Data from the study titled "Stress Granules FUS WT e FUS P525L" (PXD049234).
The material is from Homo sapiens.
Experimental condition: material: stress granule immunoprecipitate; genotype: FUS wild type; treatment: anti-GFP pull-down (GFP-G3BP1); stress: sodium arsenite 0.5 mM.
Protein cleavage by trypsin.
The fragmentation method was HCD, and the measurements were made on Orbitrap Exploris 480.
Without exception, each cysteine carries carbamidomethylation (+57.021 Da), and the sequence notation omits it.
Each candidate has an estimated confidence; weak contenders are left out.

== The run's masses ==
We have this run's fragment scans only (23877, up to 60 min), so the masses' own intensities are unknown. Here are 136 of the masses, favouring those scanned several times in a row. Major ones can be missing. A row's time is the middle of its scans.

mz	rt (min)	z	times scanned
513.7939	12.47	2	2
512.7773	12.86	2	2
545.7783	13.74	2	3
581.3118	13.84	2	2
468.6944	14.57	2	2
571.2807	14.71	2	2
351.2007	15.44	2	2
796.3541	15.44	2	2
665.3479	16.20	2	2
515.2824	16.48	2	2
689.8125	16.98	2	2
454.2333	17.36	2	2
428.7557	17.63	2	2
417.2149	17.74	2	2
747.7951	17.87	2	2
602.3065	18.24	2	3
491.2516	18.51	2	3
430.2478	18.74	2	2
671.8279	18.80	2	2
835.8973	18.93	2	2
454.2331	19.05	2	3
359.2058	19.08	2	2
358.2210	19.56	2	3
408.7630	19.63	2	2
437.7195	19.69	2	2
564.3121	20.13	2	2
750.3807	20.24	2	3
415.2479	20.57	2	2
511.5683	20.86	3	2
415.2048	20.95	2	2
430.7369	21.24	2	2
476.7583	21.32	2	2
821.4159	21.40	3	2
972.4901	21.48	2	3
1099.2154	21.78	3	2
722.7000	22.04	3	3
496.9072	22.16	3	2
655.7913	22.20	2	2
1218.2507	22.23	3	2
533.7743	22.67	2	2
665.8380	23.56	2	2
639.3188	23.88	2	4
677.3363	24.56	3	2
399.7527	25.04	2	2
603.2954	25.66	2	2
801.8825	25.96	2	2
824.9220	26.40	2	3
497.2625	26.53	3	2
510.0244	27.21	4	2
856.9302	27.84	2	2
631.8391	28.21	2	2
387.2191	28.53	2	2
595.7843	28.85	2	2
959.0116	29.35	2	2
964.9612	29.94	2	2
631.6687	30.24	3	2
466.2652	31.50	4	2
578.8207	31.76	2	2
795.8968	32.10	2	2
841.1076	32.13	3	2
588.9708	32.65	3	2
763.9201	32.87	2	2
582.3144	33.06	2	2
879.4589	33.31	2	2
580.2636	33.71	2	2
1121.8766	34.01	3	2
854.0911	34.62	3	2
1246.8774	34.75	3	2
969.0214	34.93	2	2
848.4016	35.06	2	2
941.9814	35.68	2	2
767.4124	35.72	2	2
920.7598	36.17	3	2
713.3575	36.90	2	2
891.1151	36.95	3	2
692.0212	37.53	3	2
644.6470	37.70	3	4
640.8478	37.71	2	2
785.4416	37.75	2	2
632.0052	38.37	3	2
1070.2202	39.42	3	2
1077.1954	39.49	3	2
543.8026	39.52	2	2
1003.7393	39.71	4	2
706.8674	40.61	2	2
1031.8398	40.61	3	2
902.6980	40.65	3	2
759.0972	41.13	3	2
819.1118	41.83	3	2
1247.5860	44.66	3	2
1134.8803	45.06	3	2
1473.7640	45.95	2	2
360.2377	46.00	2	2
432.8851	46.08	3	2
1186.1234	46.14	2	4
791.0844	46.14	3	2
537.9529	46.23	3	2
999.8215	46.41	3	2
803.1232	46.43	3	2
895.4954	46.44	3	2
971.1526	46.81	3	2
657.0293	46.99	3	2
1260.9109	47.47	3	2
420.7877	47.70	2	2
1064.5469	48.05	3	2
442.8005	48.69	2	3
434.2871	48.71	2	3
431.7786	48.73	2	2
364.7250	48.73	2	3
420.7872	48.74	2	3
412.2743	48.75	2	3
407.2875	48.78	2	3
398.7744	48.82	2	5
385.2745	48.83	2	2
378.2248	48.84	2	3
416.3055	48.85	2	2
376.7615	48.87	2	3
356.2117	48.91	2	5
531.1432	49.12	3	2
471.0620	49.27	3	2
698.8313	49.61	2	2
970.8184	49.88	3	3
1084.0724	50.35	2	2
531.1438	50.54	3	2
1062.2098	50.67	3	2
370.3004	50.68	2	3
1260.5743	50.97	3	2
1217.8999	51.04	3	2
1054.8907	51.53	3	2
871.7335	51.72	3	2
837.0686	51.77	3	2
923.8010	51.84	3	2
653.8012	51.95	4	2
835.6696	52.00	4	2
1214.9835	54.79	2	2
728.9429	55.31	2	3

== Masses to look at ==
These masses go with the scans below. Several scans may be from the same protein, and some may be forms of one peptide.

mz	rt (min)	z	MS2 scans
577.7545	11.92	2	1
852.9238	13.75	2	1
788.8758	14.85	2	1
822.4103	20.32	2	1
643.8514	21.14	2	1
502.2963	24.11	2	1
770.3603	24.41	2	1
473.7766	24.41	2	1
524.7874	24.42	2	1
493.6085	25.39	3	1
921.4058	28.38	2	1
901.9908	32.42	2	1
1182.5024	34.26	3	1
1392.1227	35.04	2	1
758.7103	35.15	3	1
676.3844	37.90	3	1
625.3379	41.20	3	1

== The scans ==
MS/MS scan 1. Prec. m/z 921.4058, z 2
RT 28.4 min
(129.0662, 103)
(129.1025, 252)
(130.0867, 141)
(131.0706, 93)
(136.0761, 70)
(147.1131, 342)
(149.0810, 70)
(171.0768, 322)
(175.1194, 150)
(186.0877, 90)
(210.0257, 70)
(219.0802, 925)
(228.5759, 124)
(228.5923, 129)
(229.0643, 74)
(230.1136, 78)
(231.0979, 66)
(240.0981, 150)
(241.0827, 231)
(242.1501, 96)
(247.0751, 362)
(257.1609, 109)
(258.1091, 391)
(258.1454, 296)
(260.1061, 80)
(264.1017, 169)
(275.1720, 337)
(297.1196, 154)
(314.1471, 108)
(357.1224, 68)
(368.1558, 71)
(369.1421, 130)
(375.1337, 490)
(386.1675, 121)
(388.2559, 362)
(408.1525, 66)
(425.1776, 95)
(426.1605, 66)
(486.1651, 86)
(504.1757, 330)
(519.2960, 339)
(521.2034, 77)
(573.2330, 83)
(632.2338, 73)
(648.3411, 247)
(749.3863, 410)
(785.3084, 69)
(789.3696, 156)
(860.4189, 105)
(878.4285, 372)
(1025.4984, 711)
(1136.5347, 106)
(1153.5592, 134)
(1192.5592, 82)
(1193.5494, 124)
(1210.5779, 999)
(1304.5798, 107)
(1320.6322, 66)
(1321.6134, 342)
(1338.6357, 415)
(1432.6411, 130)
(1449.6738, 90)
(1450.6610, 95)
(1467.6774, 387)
Top candidate: DMQEQGQFETEMLQK, 0.99
Peak assignments: 129.1025 = y1-H2O; 130.0867 = y1-NH3; 147.1131 = y1; 186.0877 = QG internal; 219.0802 = a2; 229.0643 = b2-H2O; 230.1136 = QE-CO internal; 231.0979 = ET internal; 240.0981 = QE-H2O internal; 242.1501 = LQ internal; 247.0751 = b2; 257.1609 = y2-H2O; 258.1091 = QE internal; 258.1454 = y2-NH3; 260.1061 = MQ internal; 275.1720 = y2; 314.1471 = QGQ internal; 357.1224 = b3-H2O; 368.1558 = QEQ-H2O internal; 375.1337 = b3; 386.1675 = QEQ internal; 388.2559 = y3; 486.1651 = b4-H2O; 504.1757 = b4; 519.2960 = y4; 632.2338 = b5; 648.3411 = y5; 749.3863 = y6; 789.3696 = y13-H2O 2+; 860.4189 = y7-H2O; 878.4285 = y7; 1025.4984 = y8; 1136.5347 = y9-NH3; 1153.5592 = y9; 1192.5592 = y10-H2O; 1193.5494 = y10-NH3; 1210.5779 = y10; 1320.6322 = y11-H2O; 1321.6134 = y11-NH3; 1338.6357 = y11; 1449.6738 = y12-H2O; 1450.6610 = y12-NH3; 1467.6774 = y12

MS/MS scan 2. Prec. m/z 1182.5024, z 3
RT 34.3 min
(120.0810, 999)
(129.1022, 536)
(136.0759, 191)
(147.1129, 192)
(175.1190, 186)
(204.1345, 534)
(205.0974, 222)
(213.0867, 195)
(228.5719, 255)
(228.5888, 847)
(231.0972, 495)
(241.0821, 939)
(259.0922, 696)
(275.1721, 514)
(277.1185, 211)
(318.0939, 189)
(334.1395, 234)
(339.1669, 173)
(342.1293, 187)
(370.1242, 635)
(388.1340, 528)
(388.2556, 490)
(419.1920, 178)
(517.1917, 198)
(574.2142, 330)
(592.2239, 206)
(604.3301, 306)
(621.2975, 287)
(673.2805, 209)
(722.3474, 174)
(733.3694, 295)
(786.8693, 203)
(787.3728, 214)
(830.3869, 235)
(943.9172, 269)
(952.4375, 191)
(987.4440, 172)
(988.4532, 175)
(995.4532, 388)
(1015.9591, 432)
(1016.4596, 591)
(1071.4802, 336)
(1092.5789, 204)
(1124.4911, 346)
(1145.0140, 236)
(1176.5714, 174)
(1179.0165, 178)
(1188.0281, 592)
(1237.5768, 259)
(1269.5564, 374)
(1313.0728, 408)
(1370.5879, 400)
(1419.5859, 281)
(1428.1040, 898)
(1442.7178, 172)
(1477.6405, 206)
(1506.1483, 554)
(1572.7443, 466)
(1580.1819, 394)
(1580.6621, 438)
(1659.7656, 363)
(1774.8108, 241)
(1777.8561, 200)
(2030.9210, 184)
Top candidate: EEEFGVDDSYSEQGAQDSPTHLEMMESELAGK, 0.99
Peak assignments: 120.0810 = imm(F); 129.1022 = y1-H2O; 136.0759 = imm(Y); 147.1129 = y1; 204.1345 = y2; 205.0974 = FG internal; 231.0972 = a2; 241.0821 = b2-H2O; 259.0922 = b2; 275.1721 = y3; 277.1185 = EF internal; 318.0939 = DDS internal; 334.1395 = EFG internal; 370.1242 = b3-H2O; 388.1340 = b3; 388.2556 = y4; 419.1920 = FGVD internal; 517.1917 = b4-H2O; 574.2142 = b5-H2O; 592.2239 = b5; 604.3301 = y6; 673.2805 = b6-H2O; 733.3694 = y7; 786.8693 = y14 2+; 787.3728 = y14 2+ iso1; 830.3869 = y15 2+; 987.4440 = y18 2+; 995.4532 = y9; 1015.9591 = y19 2+; 1016.4596 = y19 2+ iso1; 1071.4802 = y20-NH3 2+; 1124.4911 = y10; 1179.0165 = y22-H2O 2+; 1188.0281 = y22 2+; 1237.5768 = y11; 1269.5564 = y23 2+; 1313.0728 = y24 2+; 1370.5879 = y25 2+; 1419.5859 = y26-NH3 2+; 1428.1040 = y26 2+; 1477.6405 = y27 2+; 1506.1483 = y28 2+; 1572.7443 = y14; 1659.7656 = y15; 1774.8108 = y16; 2030.9210 = y19

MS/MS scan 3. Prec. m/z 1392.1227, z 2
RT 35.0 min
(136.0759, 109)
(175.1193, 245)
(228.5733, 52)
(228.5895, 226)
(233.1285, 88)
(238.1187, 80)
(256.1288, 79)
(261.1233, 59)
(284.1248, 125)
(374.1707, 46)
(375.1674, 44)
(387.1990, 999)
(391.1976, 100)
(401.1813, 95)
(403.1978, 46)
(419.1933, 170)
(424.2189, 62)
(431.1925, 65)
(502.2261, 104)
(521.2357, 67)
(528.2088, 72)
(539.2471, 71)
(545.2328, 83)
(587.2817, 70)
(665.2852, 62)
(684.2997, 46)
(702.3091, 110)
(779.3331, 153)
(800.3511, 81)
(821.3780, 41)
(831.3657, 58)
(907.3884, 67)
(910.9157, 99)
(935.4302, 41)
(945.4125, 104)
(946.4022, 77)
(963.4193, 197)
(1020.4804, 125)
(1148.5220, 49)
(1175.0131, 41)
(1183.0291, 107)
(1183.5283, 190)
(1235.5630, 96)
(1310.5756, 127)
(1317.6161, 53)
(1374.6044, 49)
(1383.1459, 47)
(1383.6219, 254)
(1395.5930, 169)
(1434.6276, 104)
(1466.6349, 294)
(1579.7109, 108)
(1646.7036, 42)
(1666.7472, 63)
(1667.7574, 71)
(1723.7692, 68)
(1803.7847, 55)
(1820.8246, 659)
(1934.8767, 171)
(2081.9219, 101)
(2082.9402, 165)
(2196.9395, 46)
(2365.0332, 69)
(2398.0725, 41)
Top candidate: YPGTPADFNPGSLACSQLQNYDPDR, 0.99
Peak assignments: 136.0759 = imm(Y); 175.1193 = y1; 233.1285 = a2; 238.1187 = PGT-H2O internal; 256.1288 = PGT internal; 261.1233 = b2; 284.1248 = PAD internal; 387.1990 = y3; 391.1976 = a4; 401.1813 = b4-H2O; 419.1933 = b4; 424.2189 = PGTPA internal; 431.1925 = PADF internal; 502.2261 = y4; 539.2471 = PGTPAD internal; 545.2328 = PADFN internal; 587.2817 = b6; 665.2852 = y5; 684.2997 = b7-H2O; 702.3091 = b7; 779.3331 = y6; 831.3657 = b8-H2O; 907.3884 = y7; 910.9157 = y16 2+; 935.4302 = a9; 945.4125 = b9-H2O; 946.4022 = b9-NH3; 963.4193 = b9; 1020.4804 = y8; 1148.5220 = y9; 1183.0291 = y21 2+; 1183.5283 = y21 2+ iso1; 1235.5630 = y10; 1310.5756 = y24 2+; 1317.6161 = b13; 1383.6219 = precursor-NH3 2+; 1395.5930 = y11; 1466.6349 = y12; 1579.7109 = y13; 1666.7472 = y14; 1667.7574 = y14 iso1; 1723.7692 = y15; 1803.7847 = y16-NH3; 1820.8246 = y16; 1934.8767 = y17; 2081.9219 = y18; 2082.9402 = y18 iso1; 2196.9395 = y19; 2365.0332 = y21

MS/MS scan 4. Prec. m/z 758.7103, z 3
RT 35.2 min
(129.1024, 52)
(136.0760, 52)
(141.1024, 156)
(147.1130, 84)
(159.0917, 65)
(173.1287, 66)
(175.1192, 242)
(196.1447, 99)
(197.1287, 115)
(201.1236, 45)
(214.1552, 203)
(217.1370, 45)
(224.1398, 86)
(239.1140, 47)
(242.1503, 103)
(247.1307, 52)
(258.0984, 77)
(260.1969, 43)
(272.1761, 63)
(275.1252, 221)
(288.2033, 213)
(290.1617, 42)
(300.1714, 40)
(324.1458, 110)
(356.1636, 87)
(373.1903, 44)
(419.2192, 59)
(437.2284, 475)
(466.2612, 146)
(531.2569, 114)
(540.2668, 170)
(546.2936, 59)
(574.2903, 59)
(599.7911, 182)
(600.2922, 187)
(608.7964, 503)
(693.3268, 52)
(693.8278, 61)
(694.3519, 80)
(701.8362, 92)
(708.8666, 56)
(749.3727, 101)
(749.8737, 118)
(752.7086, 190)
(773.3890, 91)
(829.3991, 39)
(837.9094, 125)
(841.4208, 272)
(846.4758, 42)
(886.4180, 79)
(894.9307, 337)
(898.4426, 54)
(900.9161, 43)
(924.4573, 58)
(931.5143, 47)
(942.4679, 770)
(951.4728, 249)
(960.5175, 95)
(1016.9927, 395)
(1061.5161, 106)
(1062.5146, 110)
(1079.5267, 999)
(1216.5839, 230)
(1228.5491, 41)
Top candidate: QLMLNEEQLEDMRQELVR, 0.90
Peak assignments: 175.1192 = y1; 214.1552 = a2; 224.1398 = b2-H2O; 242.1503 = b2; 356.1636 = b3-NH3; 373.1903 = b3; 466.2612 = y7 2+; 708.8666 = y11 2+; 752.7086 = precursor-H2O 3+; 773.3890 = y12 2+; 829.3991 = y13-NH3 2+; 837.9094 = y13 2+; 886.4180 = y14-NH3 2+; 894.9307 = y14 2+; 931.5143 = y7; 942.4679 = y15-H2O 2+; 951.4728 = y15 2+; 1016.9927 = y16 2+

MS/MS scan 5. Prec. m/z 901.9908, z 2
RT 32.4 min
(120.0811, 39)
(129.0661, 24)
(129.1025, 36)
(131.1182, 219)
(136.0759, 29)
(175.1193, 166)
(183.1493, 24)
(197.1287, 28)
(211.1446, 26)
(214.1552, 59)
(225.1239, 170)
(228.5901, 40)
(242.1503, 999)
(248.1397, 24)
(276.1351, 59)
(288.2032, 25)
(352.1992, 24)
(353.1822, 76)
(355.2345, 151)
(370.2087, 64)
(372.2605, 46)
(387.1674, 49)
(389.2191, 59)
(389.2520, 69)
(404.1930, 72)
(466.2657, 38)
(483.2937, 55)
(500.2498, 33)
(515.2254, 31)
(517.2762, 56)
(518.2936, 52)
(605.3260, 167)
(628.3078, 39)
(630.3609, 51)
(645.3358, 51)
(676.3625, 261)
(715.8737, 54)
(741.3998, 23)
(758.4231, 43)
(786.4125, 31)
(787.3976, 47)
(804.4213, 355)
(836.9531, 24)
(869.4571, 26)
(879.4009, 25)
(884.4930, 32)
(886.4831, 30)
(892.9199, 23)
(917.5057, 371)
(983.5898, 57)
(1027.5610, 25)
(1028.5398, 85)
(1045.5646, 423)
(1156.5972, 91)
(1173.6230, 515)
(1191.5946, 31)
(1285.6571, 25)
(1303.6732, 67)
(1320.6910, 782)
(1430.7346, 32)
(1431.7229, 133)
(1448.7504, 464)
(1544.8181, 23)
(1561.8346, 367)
Top candidate: LQIQFQQLQASETLR, 0.99
Peak assignments: 120.0811 = imm(F); 175.1193 = y1; 214.1552 = a2; 225.1239 = b2-NH3; 242.1503 = b2; 248.1397 = QF-CO internal; 276.1351 = QF internal; 288.2032 = y2; 355.2345 = b3; 370.2087 = QIQ internal; 389.2191 = IQF internal; 389.2520 = y3; 404.1930 = QFQ internal; 466.2657 = b4-NH3; 483.2937 = b4; 517.2762 = QIQF internal; 518.2936 = y4; 605.3260 = y5; 630.3609 = b5; 676.3625 = y6; 715.8737 = y12-H2O 2+; 741.3998 = b6-NH3; 758.4231 = b6; 786.4125 = y7-H2O; 787.3976 = y7-NH3; 804.4213 = y7; 869.4571 = b7-NH3; 886.4831 = b7; 917.5057 = y8; 1027.5610 = y9-H2O; 1028.5398 = y9-NH3; 1045.5646 = y9; 1156.5972 = y10-NH3; 1173.6230 = y10; 1303.6732 = y11-NH3; 1320.6910 = y11; 1430.7346 = y12-H2O; 1431.7229 = y12-NH3; 1448.7504 = y12; 1544.8181 = y13-NH3; 1561.8346 = y13

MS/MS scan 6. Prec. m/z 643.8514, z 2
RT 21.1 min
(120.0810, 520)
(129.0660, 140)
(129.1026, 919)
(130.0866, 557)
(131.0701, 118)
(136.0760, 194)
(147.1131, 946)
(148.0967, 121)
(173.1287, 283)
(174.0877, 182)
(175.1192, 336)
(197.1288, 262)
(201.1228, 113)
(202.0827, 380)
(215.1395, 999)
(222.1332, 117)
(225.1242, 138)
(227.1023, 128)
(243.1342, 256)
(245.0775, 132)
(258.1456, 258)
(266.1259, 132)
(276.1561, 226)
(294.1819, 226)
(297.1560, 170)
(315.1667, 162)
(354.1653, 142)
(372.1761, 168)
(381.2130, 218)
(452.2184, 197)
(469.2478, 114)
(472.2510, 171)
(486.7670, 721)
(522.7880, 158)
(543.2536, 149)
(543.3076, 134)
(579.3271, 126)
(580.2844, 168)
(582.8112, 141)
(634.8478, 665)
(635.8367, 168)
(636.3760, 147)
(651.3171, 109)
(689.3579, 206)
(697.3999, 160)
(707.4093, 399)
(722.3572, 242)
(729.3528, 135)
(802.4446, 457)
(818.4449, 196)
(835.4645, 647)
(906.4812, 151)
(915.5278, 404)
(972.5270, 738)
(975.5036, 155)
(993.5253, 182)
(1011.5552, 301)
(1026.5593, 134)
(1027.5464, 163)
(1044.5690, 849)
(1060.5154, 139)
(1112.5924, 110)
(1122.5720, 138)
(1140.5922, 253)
Top candidate: EIEILRQEEK, 0.99
Peak assignments: 129.1026 = y1-H2O; 130.0866 = y1-NH3; 147.1131 = y1; 215.1395 = a2; 225.1242 = b2-H2O; 243.1342 = b2; 258.1456 = y2-H2O; 276.1561 = y2; 354.1653 = b3-H2O; 372.1761 = b3; 522.7880 = y8 2+; 543.2536 = RQEE internal; 579.3271 = y9 2+; 634.8478 = precursor-H2O 2+; 689.3579 = y5; 802.4446 = y6; 915.5278 = y7; 1011.5552 = b8; 1026.5593 = y8-H2O; 1027.5464 = y8-NH3; 1044.5690 = y8; 1112.5924 = a9; 1122.5720 = b9-H2O; 1140.5922 = b9

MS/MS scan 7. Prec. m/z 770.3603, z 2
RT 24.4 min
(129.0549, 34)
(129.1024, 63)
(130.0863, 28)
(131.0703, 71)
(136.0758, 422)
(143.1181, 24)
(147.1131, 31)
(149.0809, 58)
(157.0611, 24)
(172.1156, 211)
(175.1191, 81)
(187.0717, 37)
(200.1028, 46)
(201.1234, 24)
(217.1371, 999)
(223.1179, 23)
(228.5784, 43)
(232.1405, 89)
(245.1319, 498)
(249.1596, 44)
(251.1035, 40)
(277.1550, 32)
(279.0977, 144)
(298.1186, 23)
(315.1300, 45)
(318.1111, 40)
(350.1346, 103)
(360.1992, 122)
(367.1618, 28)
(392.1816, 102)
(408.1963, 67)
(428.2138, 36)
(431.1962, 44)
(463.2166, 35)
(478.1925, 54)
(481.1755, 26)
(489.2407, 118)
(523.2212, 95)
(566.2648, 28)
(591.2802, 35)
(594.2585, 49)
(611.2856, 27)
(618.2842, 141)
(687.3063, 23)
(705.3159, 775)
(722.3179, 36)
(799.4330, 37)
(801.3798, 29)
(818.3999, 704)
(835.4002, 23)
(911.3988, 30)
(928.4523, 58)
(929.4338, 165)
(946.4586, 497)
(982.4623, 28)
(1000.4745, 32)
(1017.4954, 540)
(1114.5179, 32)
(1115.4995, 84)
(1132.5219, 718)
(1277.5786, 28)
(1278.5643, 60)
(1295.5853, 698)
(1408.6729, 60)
Top candidate: MLYDAQLSEEQGR, 0.99
Peak assignments: 136.0758 = imm(Y); 175.1191 = y1; 187.0717 = DA internal; 200.1028 = AQ internal; 201.1234 = LS internal; 217.1371 = a2; 232.1405 = y2; 245.1319 = b2; 249.1596 = LY-CO internal; 251.1035 = YD-CO internal; 277.1550 = LY internal; 279.0977 = YD internal; 315.1300 = DAQ internal; 350.1346 = YDA internal; 360.1992 = y3; 392.1816 = LYD internal; 408.1963 = b3; 428.2138 = DAQL internal; 463.2166 = LYDA internal; 478.1925 = YDAQ internal; 489.2407 = y4; 523.2212 = b4; 566.2648 = a5; 594.2585 = b5; 618.2842 = y5; 687.3063 = y6-H2O; 705.3159 = y6; 722.3179 = b6; 801.3798 = y7-NH3; 818.3999 = y7; 835.4002 = b7; 928.4523 = y8-H2O; 929.4338 = y8-NH3; 946.4586 = y8; 1000.4745 = y9-NH3; 1017.4954 = y9; 1114.5179 = y10-H2O; 1115.4995 = y10-NH3; 1132.5219 = y10; 1277.5786 = y11-H2O; 1278.5643 = y11-NH3; 1295.5853 = y11; 1408.6729 = y12

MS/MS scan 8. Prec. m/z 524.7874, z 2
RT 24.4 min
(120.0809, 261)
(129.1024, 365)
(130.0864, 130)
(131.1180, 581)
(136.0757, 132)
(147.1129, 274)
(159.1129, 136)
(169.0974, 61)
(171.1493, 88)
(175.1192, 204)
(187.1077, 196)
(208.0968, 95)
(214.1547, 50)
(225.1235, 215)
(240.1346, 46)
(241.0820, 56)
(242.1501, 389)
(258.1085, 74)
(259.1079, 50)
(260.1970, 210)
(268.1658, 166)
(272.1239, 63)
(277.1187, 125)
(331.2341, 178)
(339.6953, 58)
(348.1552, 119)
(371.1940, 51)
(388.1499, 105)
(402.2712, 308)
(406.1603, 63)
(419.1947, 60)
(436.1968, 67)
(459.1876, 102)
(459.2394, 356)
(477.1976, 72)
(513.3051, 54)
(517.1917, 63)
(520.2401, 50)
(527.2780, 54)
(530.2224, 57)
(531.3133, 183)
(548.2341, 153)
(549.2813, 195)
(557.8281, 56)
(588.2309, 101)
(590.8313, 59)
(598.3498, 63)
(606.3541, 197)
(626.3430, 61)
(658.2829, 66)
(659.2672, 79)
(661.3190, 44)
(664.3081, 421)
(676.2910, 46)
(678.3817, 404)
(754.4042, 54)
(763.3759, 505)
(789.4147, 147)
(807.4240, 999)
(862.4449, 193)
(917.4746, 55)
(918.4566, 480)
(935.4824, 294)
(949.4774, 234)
Top candidate: IQEFEAALK, 0.50 / LQEFEAAIK, 0.50
The I/L forms fit the peaks equally well.
Peak assignments, taking the likeliest candidate: 120.0809 = imm(F); 129.1024 = y1-H2O; 130.0864 = y1-NH3; 147.1129 = y1; 214.1547 = a2; 225.1235 = b2-NH3; 242.1501 = b2; 258.1085 = QE internal; 259.1079 = EF-H2O internal; 260.1970 = y2; 272.1239 = EAA internal; 277.1187 = EF internal; 331.2341 = y3; 339.6953 = y6 2+; 348.1552 = FEA internal; 371.1940 = b3; 388.1499 = EFE-H2O internal; 402.2712 = y4; 406.1603 = EFE internal; 419.1947 = FEAA internal; 459.2394 = y8-H2O 2+; 477.1976 = EFEA internal; 513.3051 = y5-H2O; 531.3133 = y5; 678.3817 = y6; 789.4147 = y7-H2O; 807.4240 = y7; 917.4746 = y8-H2O; 918.4566 = y8-NH3; 935.4824 = y8

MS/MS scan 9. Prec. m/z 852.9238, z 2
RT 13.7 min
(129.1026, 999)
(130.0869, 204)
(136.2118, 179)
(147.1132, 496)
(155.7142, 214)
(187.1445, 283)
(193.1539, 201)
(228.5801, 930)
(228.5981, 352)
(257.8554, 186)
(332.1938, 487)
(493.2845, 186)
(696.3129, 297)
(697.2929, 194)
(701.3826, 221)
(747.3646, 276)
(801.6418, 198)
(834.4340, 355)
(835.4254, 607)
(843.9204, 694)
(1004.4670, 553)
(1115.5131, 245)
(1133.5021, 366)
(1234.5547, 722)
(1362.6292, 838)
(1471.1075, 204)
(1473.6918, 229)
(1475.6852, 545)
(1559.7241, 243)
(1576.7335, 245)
Top candidate: KTLQTEQEANTEGQK, 0.99
Peak assignments: 129.1026 = y1-H2O; 130.0869 = y1-NH3; 147.1132 = y1; 332.1938 = y3; 701.3826 = b6; 747.3646 = y7; 843.9204 = precursor-H2O 2+; 1004.4670 = y9; 1133.5021 = y10; 1234.5547 = y11; 1362.6292 = y12; 1475.6852 = y13; 1559.7241 = y14-NH3; 1576.7335 = y14

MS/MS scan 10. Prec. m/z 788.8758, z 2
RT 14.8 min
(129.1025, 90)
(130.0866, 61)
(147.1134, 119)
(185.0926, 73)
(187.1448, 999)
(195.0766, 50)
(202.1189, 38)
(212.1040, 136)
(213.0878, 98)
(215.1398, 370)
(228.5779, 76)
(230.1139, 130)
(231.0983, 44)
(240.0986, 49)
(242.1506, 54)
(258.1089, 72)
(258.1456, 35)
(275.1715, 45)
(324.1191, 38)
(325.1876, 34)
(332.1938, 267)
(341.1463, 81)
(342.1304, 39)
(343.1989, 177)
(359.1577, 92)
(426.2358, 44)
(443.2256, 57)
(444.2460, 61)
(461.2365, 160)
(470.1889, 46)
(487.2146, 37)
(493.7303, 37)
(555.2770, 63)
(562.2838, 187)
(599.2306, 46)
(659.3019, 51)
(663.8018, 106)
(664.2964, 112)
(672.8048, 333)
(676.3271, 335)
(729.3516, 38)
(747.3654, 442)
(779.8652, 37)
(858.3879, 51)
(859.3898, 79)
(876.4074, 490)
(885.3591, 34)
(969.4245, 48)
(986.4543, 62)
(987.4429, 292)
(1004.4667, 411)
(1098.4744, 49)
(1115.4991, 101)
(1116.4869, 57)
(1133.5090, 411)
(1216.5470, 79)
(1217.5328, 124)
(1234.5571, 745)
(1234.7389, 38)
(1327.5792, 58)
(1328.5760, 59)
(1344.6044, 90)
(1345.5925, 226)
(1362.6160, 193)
Against scan 9, this peptide measures about 128.10 Da lighter. Recurring here: that scan's y1, y3, y7, y9, y10, y11 and y12.
Top candidate: TLQTEQEANTEGQK, 0.99
Peak assignments: 129.1025 = y1-H2O; 130.0866 = y1-NH3; 147.1134 = y1; 187.1448 = a2; 202.1189 = QT-CO internal; 212.1040 = QT-H2O internal; 213.0878 = TE-H2O internal; 215.1398 = b2; 230.1139 = QT internal; 231.0983 = TE internal; 240.0986 = EQ-H2O internal; 242.1506 = LQ internal; 258.1089 = EQ internal; 258.1456 = y2-NH3; 275.1715 = y2; 325.1876 = b3-H2O; 332.1938 = y3; 341.1463 = QTE-H2O internal; 343.1989 = b3; 359.1577 = QTE internal; 426.2358 = b4-H2O; 443.2256 = y4-H2O; 444.2460 = b4; 461.2365 = y4; 487.2146 = QTEQ internal; 493.7303 = y9-H2O 2+; 555.2770 = b5-H2O; 562.2838 = y5; 659.3019 = y6-NH3; 672.8048 = y12-H2O 2+; 676.3271 = y6; 729.3516 = y7-H2O; 747.3654 = y7; 779.8652 = precursor-H2O 2+; 876.4074 = y8; 986.4543 = y9-H2O; 987.4429 = y9-NH3; 1004.4667 = y9; 1115.4991 = y10-H2O; 1116.4869 = y10-NH3; 1133.5090 = y10; 1216.5470 = y11-H2O; 1217.5328 = y11-NH3; 1234.5571 = y11; 1344.6044 = y12-H2O; 1345.5925 = y12-NH3; 1362.6160 = y12

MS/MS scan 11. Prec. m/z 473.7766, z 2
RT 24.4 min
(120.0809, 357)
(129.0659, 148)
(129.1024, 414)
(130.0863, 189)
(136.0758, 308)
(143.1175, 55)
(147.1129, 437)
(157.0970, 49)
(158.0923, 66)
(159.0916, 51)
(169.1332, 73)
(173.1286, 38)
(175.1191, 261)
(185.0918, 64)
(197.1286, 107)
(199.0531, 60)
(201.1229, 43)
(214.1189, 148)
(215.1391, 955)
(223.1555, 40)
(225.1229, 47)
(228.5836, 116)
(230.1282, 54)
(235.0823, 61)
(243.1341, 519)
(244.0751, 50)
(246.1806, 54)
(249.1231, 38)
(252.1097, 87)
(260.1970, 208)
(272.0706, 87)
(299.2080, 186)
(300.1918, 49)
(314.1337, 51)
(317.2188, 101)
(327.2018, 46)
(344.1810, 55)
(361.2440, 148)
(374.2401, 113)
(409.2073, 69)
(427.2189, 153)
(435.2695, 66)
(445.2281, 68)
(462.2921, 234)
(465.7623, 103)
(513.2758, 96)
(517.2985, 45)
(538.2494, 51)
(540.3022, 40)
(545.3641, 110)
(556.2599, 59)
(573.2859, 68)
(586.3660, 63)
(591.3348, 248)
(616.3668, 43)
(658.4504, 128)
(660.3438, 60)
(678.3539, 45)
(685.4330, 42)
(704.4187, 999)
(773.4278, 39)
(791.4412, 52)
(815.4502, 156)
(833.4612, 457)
Top candidate: LELETTLK, 0.99
Peak assignments: 129.1024 = y1-H2O; 130.0863 = y1-NH3; 147.1129 = y1; 215.1391 = a2; 225.1229 = b2-H2O; 243.1341 = b2; 260.1970 = y2; 344.1810 = LET internal; 361.2440 = y3; 445.2281 = LETT internal; 462.2921 = y4; 591.3348 = y5; 704.4187 = y6; 815.4502 = y7-H2O; 833.4612 = y7

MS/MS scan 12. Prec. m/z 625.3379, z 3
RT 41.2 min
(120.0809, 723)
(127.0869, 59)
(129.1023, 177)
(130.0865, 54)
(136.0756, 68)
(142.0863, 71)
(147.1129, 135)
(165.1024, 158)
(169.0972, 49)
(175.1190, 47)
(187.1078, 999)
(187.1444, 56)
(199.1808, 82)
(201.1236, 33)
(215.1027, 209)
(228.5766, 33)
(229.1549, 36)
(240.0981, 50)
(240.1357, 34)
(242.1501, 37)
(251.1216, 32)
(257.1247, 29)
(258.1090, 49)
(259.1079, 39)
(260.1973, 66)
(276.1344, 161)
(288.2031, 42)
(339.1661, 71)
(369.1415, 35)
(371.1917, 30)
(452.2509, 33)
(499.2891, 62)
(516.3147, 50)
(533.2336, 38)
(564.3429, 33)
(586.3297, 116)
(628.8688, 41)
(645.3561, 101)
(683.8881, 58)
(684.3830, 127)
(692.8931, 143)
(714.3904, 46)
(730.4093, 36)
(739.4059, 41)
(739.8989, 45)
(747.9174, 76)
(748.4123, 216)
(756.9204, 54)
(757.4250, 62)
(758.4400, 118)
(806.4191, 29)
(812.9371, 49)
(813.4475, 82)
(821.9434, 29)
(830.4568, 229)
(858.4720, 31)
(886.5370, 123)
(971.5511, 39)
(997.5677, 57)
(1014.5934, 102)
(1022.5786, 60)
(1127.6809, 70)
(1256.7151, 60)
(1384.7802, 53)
Top candidate: DVFQQEIQKLEQQLK, 0.99
Peak assignments: 120.0809 = imm(F); 129.1023 = y1-H2O; 130.0865 = y1-NH3; 147.1129 = y1; 187.1078 = a2; 215.1027 = b2; 240.0981 = QE-H2O internal; 242.1501 = IQ internal; 257.1247 = QQ internal; 258.1090 = QE internal; 260.1973 = y2; 276.1344 = FQ internal; 371.1917 = QEI internal; 499.2891 = y4-NH3; 516.3147 = y4; 533.2336 = FQQE internal; 564.3429 = y9 2+; 628.8688 = y10 2+; 645.3561 = y5; 683.8881 = y11-H2O 2+; 684.3830 = y11-NH3 2+; 692.8931 = y11 2+; 747.9174 = y12-H2O 2+; 748.4123 = y12-NH3 2+; 756.9204 = y12 2+; 757.4250 = y12 2+ iso1; 758.4400 = y6; 821.9434 = y13-NH3 2+; 830.4568 = y13 2+; 886.5370 = y7; 997.5677 = y8-NH3; 1014.5934 = y8; 1127.6809 = y9; 1256.7151 = y10; 1384.7802 = y11

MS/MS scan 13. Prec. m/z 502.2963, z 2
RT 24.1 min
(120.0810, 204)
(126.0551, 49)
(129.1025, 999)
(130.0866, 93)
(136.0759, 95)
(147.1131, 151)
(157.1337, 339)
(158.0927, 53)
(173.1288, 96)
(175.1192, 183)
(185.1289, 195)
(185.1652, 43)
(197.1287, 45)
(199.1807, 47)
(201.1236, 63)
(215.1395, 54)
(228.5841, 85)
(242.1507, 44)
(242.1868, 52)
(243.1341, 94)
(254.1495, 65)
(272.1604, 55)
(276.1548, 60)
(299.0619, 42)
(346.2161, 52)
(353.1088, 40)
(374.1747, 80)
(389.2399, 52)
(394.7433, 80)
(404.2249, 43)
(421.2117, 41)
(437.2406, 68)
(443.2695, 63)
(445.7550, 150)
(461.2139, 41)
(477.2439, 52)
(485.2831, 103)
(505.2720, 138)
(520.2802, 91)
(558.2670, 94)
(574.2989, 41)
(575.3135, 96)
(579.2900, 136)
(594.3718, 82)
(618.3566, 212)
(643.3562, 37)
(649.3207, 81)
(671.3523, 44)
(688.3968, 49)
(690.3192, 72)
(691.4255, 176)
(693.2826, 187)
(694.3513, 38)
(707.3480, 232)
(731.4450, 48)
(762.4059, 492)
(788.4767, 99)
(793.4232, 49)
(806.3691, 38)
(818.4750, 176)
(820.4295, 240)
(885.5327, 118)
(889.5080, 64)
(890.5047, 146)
Top candidate: IKLEMLEK, 0.99
Peak assignments: 129.1025 = y1-H2O; 130.0866 = y1-NH3; 147.1131 = y1; 242.1868 = b2; 276.1548 = y2; 389.2399 = y3; 437.2406 = y7-NH3 2+; 445.7550 = y7 2+; 520.2802 = y4; 649.3207 = y5; 762.4059 = y6; 890.5047 = y7

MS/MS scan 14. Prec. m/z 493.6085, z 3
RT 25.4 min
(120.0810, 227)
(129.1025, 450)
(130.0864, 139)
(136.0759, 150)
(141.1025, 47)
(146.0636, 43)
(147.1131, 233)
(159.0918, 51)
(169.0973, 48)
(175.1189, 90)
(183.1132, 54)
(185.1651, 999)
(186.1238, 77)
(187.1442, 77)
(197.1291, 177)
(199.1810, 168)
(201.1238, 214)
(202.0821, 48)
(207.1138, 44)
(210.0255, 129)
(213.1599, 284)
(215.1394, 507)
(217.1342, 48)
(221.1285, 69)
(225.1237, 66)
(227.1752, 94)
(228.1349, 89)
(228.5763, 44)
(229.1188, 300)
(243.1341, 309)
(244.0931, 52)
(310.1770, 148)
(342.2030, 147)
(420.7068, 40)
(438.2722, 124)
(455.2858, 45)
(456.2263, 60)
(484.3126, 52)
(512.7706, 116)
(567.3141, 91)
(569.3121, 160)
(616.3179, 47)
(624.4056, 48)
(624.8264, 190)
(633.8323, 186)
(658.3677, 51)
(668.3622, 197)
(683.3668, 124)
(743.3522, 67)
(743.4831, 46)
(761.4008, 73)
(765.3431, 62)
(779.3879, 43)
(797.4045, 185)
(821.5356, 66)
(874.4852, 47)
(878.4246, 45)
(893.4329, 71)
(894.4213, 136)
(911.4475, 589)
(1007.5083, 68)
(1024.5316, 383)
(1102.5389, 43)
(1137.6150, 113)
Top candidate: IVELLNETEKYK, 0.99
Peak assignments: 129.1025 = y1-H2O; 130.0864 = y1-NH3; 136.0759 = imm(Y); 147.1131 = y1; 185.1651 = a2; 199.1810 = LL-CO internal; 201.1238 = VE-CO internal; 213.1599 = b2; 215.1394 = EL-CO internal; 225.1237 = EL-H2O internal; 227.1752 = LL internal; 228.1349 = LN internal; 229.1188 = VE internal; 243.1341 = EL internal; 244.0931 = NE internal; 310.1770 = y2; 342.2030 = b3; 438.2722 = y3; 455.2858 = b4; 456.2263 = y7 2+; 512.7706 = y8 2+; 567.3141 = y4; 569.3121 = y9 2+; 624.8264 = y10-H2O 2+; 633.8323 = y10 2+; 668.3622 = y5; 683.3668 = y11 2+; 779.3879 = y6-H2O; 797.4045 = y6; 893.4329 = y7-H2O; 894.4213 = y7-NH3; 911.4475 = y7; 1007.5083 = y8-NH3; 1024.5316 = y8; 1137.6150 = y9

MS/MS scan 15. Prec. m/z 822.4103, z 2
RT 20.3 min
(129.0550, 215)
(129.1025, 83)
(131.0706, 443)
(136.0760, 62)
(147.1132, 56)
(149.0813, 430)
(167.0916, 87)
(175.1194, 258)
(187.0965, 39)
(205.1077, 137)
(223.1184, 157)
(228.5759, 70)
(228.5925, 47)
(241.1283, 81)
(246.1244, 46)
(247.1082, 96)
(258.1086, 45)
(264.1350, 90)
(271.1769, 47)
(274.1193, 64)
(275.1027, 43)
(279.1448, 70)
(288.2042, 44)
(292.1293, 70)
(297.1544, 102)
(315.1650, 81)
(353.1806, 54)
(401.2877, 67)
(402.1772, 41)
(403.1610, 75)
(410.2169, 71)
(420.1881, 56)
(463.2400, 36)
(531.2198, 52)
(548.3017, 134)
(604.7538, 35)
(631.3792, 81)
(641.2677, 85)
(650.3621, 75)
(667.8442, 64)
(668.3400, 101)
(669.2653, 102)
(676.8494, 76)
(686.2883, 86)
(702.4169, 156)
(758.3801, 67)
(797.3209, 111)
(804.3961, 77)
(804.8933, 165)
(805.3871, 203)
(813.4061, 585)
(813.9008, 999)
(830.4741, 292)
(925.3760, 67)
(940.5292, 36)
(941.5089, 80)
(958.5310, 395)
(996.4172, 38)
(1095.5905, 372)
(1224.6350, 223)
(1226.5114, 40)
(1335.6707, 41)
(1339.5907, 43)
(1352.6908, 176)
Top candidate: QYQEHQQATELLR, 0.99
Peak assignments: 136.0760 = imm(Y); 175.1194 = y1; 258.1086 = QE internal; 264.1350 = a2; 271.1769 = y2-NH3; 274.1193 = b2-H2O; 275.1027 = b2-NH3; 288.2042 = y2; 292.1293 = b2; 401.2877 = y3; 402.1772 = b3-H2O; 403.1610 = b3-NH3; 420.1881 = b3; 531.2198 = b4-H2O; 548.3017 = y9 2+; 631.3792 = y5; 667.8442 = y11-H2O 2+; 668.3400 = y11-NH3 2+; 669.2653 = b5-NH3; 676.8494 = y11 2+; 686.2883 = b5; 702.4169 = y6; 758.3801 = y12 2+; 797.3209 = b6-NH3; 813.4061 = precursor-H2O 2+; 813.9008 = precursor-NH3 2+; 830.4741 = y7; 925.3760 = b7-NH3; 940.5292 = y8-H2O; 941.5089 = y8-NH3; 958.5310 = y8; 996.4172 = b8-NH3; 1095.5905 = y9; 1224.6350 = y10; 1226.5114 = b10-NH3; 1335.6707 = y11-NH3; 1339.5907 = b11-NH3; 1352.6908 = y11

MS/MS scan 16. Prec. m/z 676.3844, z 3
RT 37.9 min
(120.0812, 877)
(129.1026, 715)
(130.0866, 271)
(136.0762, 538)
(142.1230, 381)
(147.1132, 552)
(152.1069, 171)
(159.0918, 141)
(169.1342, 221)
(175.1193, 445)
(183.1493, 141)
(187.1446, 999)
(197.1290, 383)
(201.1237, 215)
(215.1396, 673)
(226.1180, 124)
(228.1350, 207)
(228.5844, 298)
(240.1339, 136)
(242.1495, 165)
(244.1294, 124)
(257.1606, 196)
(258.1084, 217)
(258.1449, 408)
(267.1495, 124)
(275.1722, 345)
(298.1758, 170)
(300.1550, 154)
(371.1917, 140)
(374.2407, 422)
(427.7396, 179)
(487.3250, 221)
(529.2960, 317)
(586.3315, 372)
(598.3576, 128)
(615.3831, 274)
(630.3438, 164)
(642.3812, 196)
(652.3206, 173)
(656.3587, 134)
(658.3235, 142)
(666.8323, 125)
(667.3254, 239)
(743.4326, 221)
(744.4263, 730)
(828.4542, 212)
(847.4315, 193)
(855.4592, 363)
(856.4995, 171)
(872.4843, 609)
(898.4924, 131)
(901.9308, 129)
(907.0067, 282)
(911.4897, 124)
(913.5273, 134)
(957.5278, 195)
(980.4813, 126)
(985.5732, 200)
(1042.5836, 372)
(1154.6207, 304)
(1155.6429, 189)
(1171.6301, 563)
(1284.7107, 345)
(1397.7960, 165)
Top candidate: LTTADKLLGELQEQIVQK, 0.99
Peak assignments: 129.1026 = y1-H2O; 130.0866 = y1-NH3; 147.1132 = y1; 187.1446 = a2; 197.1290 = b2-H2O; 215.1396 = b2; 228.1350 = VQ internal; 242.1495 = LQ internal; 244.1294 = DK internal; 257.1606 = y2-H2O; 258.1084 = QE internal; 258.1449 = y2-NH3; 275.1722 = y2; 298.1758 = b3-H2O; 300.1550 = LGE internal; 371.1917 = ELQ internal; 374.2407 = y3; 427.7396 = y7-H2O 2+; 487.3250 = y4; 598.3576 = y5-NH3; 615.3831 = y5; 630.3438 = b6; 743.4326 = b7; 744.4263 = y6; 855.4592 = y7-NH3; 872.4843 = y7; 898.4924 = y16-NH3 2+; 907.0067 = y16 2+; 913.5273 = b9; 957.5278 = y17 2+; 985.5732 = y8; 1042.5836 = b10; 1154.6207 = y10-NH3; 1171.6301 = y10; 1284.7107 = y11; 1397.7960 = y12

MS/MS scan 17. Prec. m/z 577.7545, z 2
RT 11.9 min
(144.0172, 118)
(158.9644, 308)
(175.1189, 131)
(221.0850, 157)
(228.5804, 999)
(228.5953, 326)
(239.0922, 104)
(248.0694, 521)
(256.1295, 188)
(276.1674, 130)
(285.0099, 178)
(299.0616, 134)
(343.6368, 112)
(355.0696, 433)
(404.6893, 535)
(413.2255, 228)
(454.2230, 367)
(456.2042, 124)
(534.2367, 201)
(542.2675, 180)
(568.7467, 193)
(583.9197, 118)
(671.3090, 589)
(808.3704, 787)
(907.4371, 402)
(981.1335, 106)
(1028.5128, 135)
Top candidate: SCVHEEHTR, 0.99
Peak assignments: 175.1189 = y1; 248.0694 = b2; 276.1674 = y2; 404.6893 = y6 2+; 413.2255 = y3; 454.2230 = y7 2+; 534.2367 = y8 2+; 542.2675 = y4; 568.7467 = precursor-H2O 2+; 671.3090 = y5; 808.3704 = y6; 907.4371 = y7

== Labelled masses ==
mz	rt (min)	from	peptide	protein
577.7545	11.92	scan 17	SCVHEEHTR	AKAP9
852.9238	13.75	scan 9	KTLQTEQEANTEGQK	AKAP9
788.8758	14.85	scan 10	TLQTEQEANTEGQK	AKAP9
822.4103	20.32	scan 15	QYQEHQQATELLR	AKAP9
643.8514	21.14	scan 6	EIEILRQEEK	AKAP9
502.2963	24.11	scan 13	IKLEMLEK	AKAP9
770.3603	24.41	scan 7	MLYDAQLSEEQGR	AKAP9
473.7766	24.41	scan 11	LELETTLK	AKAP9
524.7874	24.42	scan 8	IQEFEAALK (I or L uncertain)	AKAP9 (or a close relative)
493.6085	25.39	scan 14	IVELLNETEKYK	AKAP9
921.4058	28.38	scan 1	DMQEQGQFETEMLQK	AKAP9
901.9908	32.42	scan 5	LQIQFQQLQASETLR	AKAP9
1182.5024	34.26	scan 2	EEEFGVDDSYSEQGAQDSPTHLEMMESELAGK	AKAP9
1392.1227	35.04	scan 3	YPGTPADFNPGSLACSQLQNYDPDR	AKAP9
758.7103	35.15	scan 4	QLMLNEEQLEDMRQELVR	AKAP9
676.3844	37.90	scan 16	LTTADKLLGELQEQIVQK	AKAP9
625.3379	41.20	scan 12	DVFQQEIQKLEQQLK	AKAP9

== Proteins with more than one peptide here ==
- Scans 1, 2, 3, 4, 5, 6, 7, 8, 9, 10, 11, 12, 13, 14, 15, 16 and 17: 17 peptides of A-kinase anchor protein 9 (AKAP9, Q99996). These scans cover residues 136-167, 193-201, 238-252, 352-369, 598-605, 727-736, 1579-1609, 1781-1789, 2081-2095, 2524-2538, 3173-3180, 3282-3294, 3359-3370, 3389-3403 and 3850-3874 of its 3907 residues. 1 of the peptides could also come from a close relative.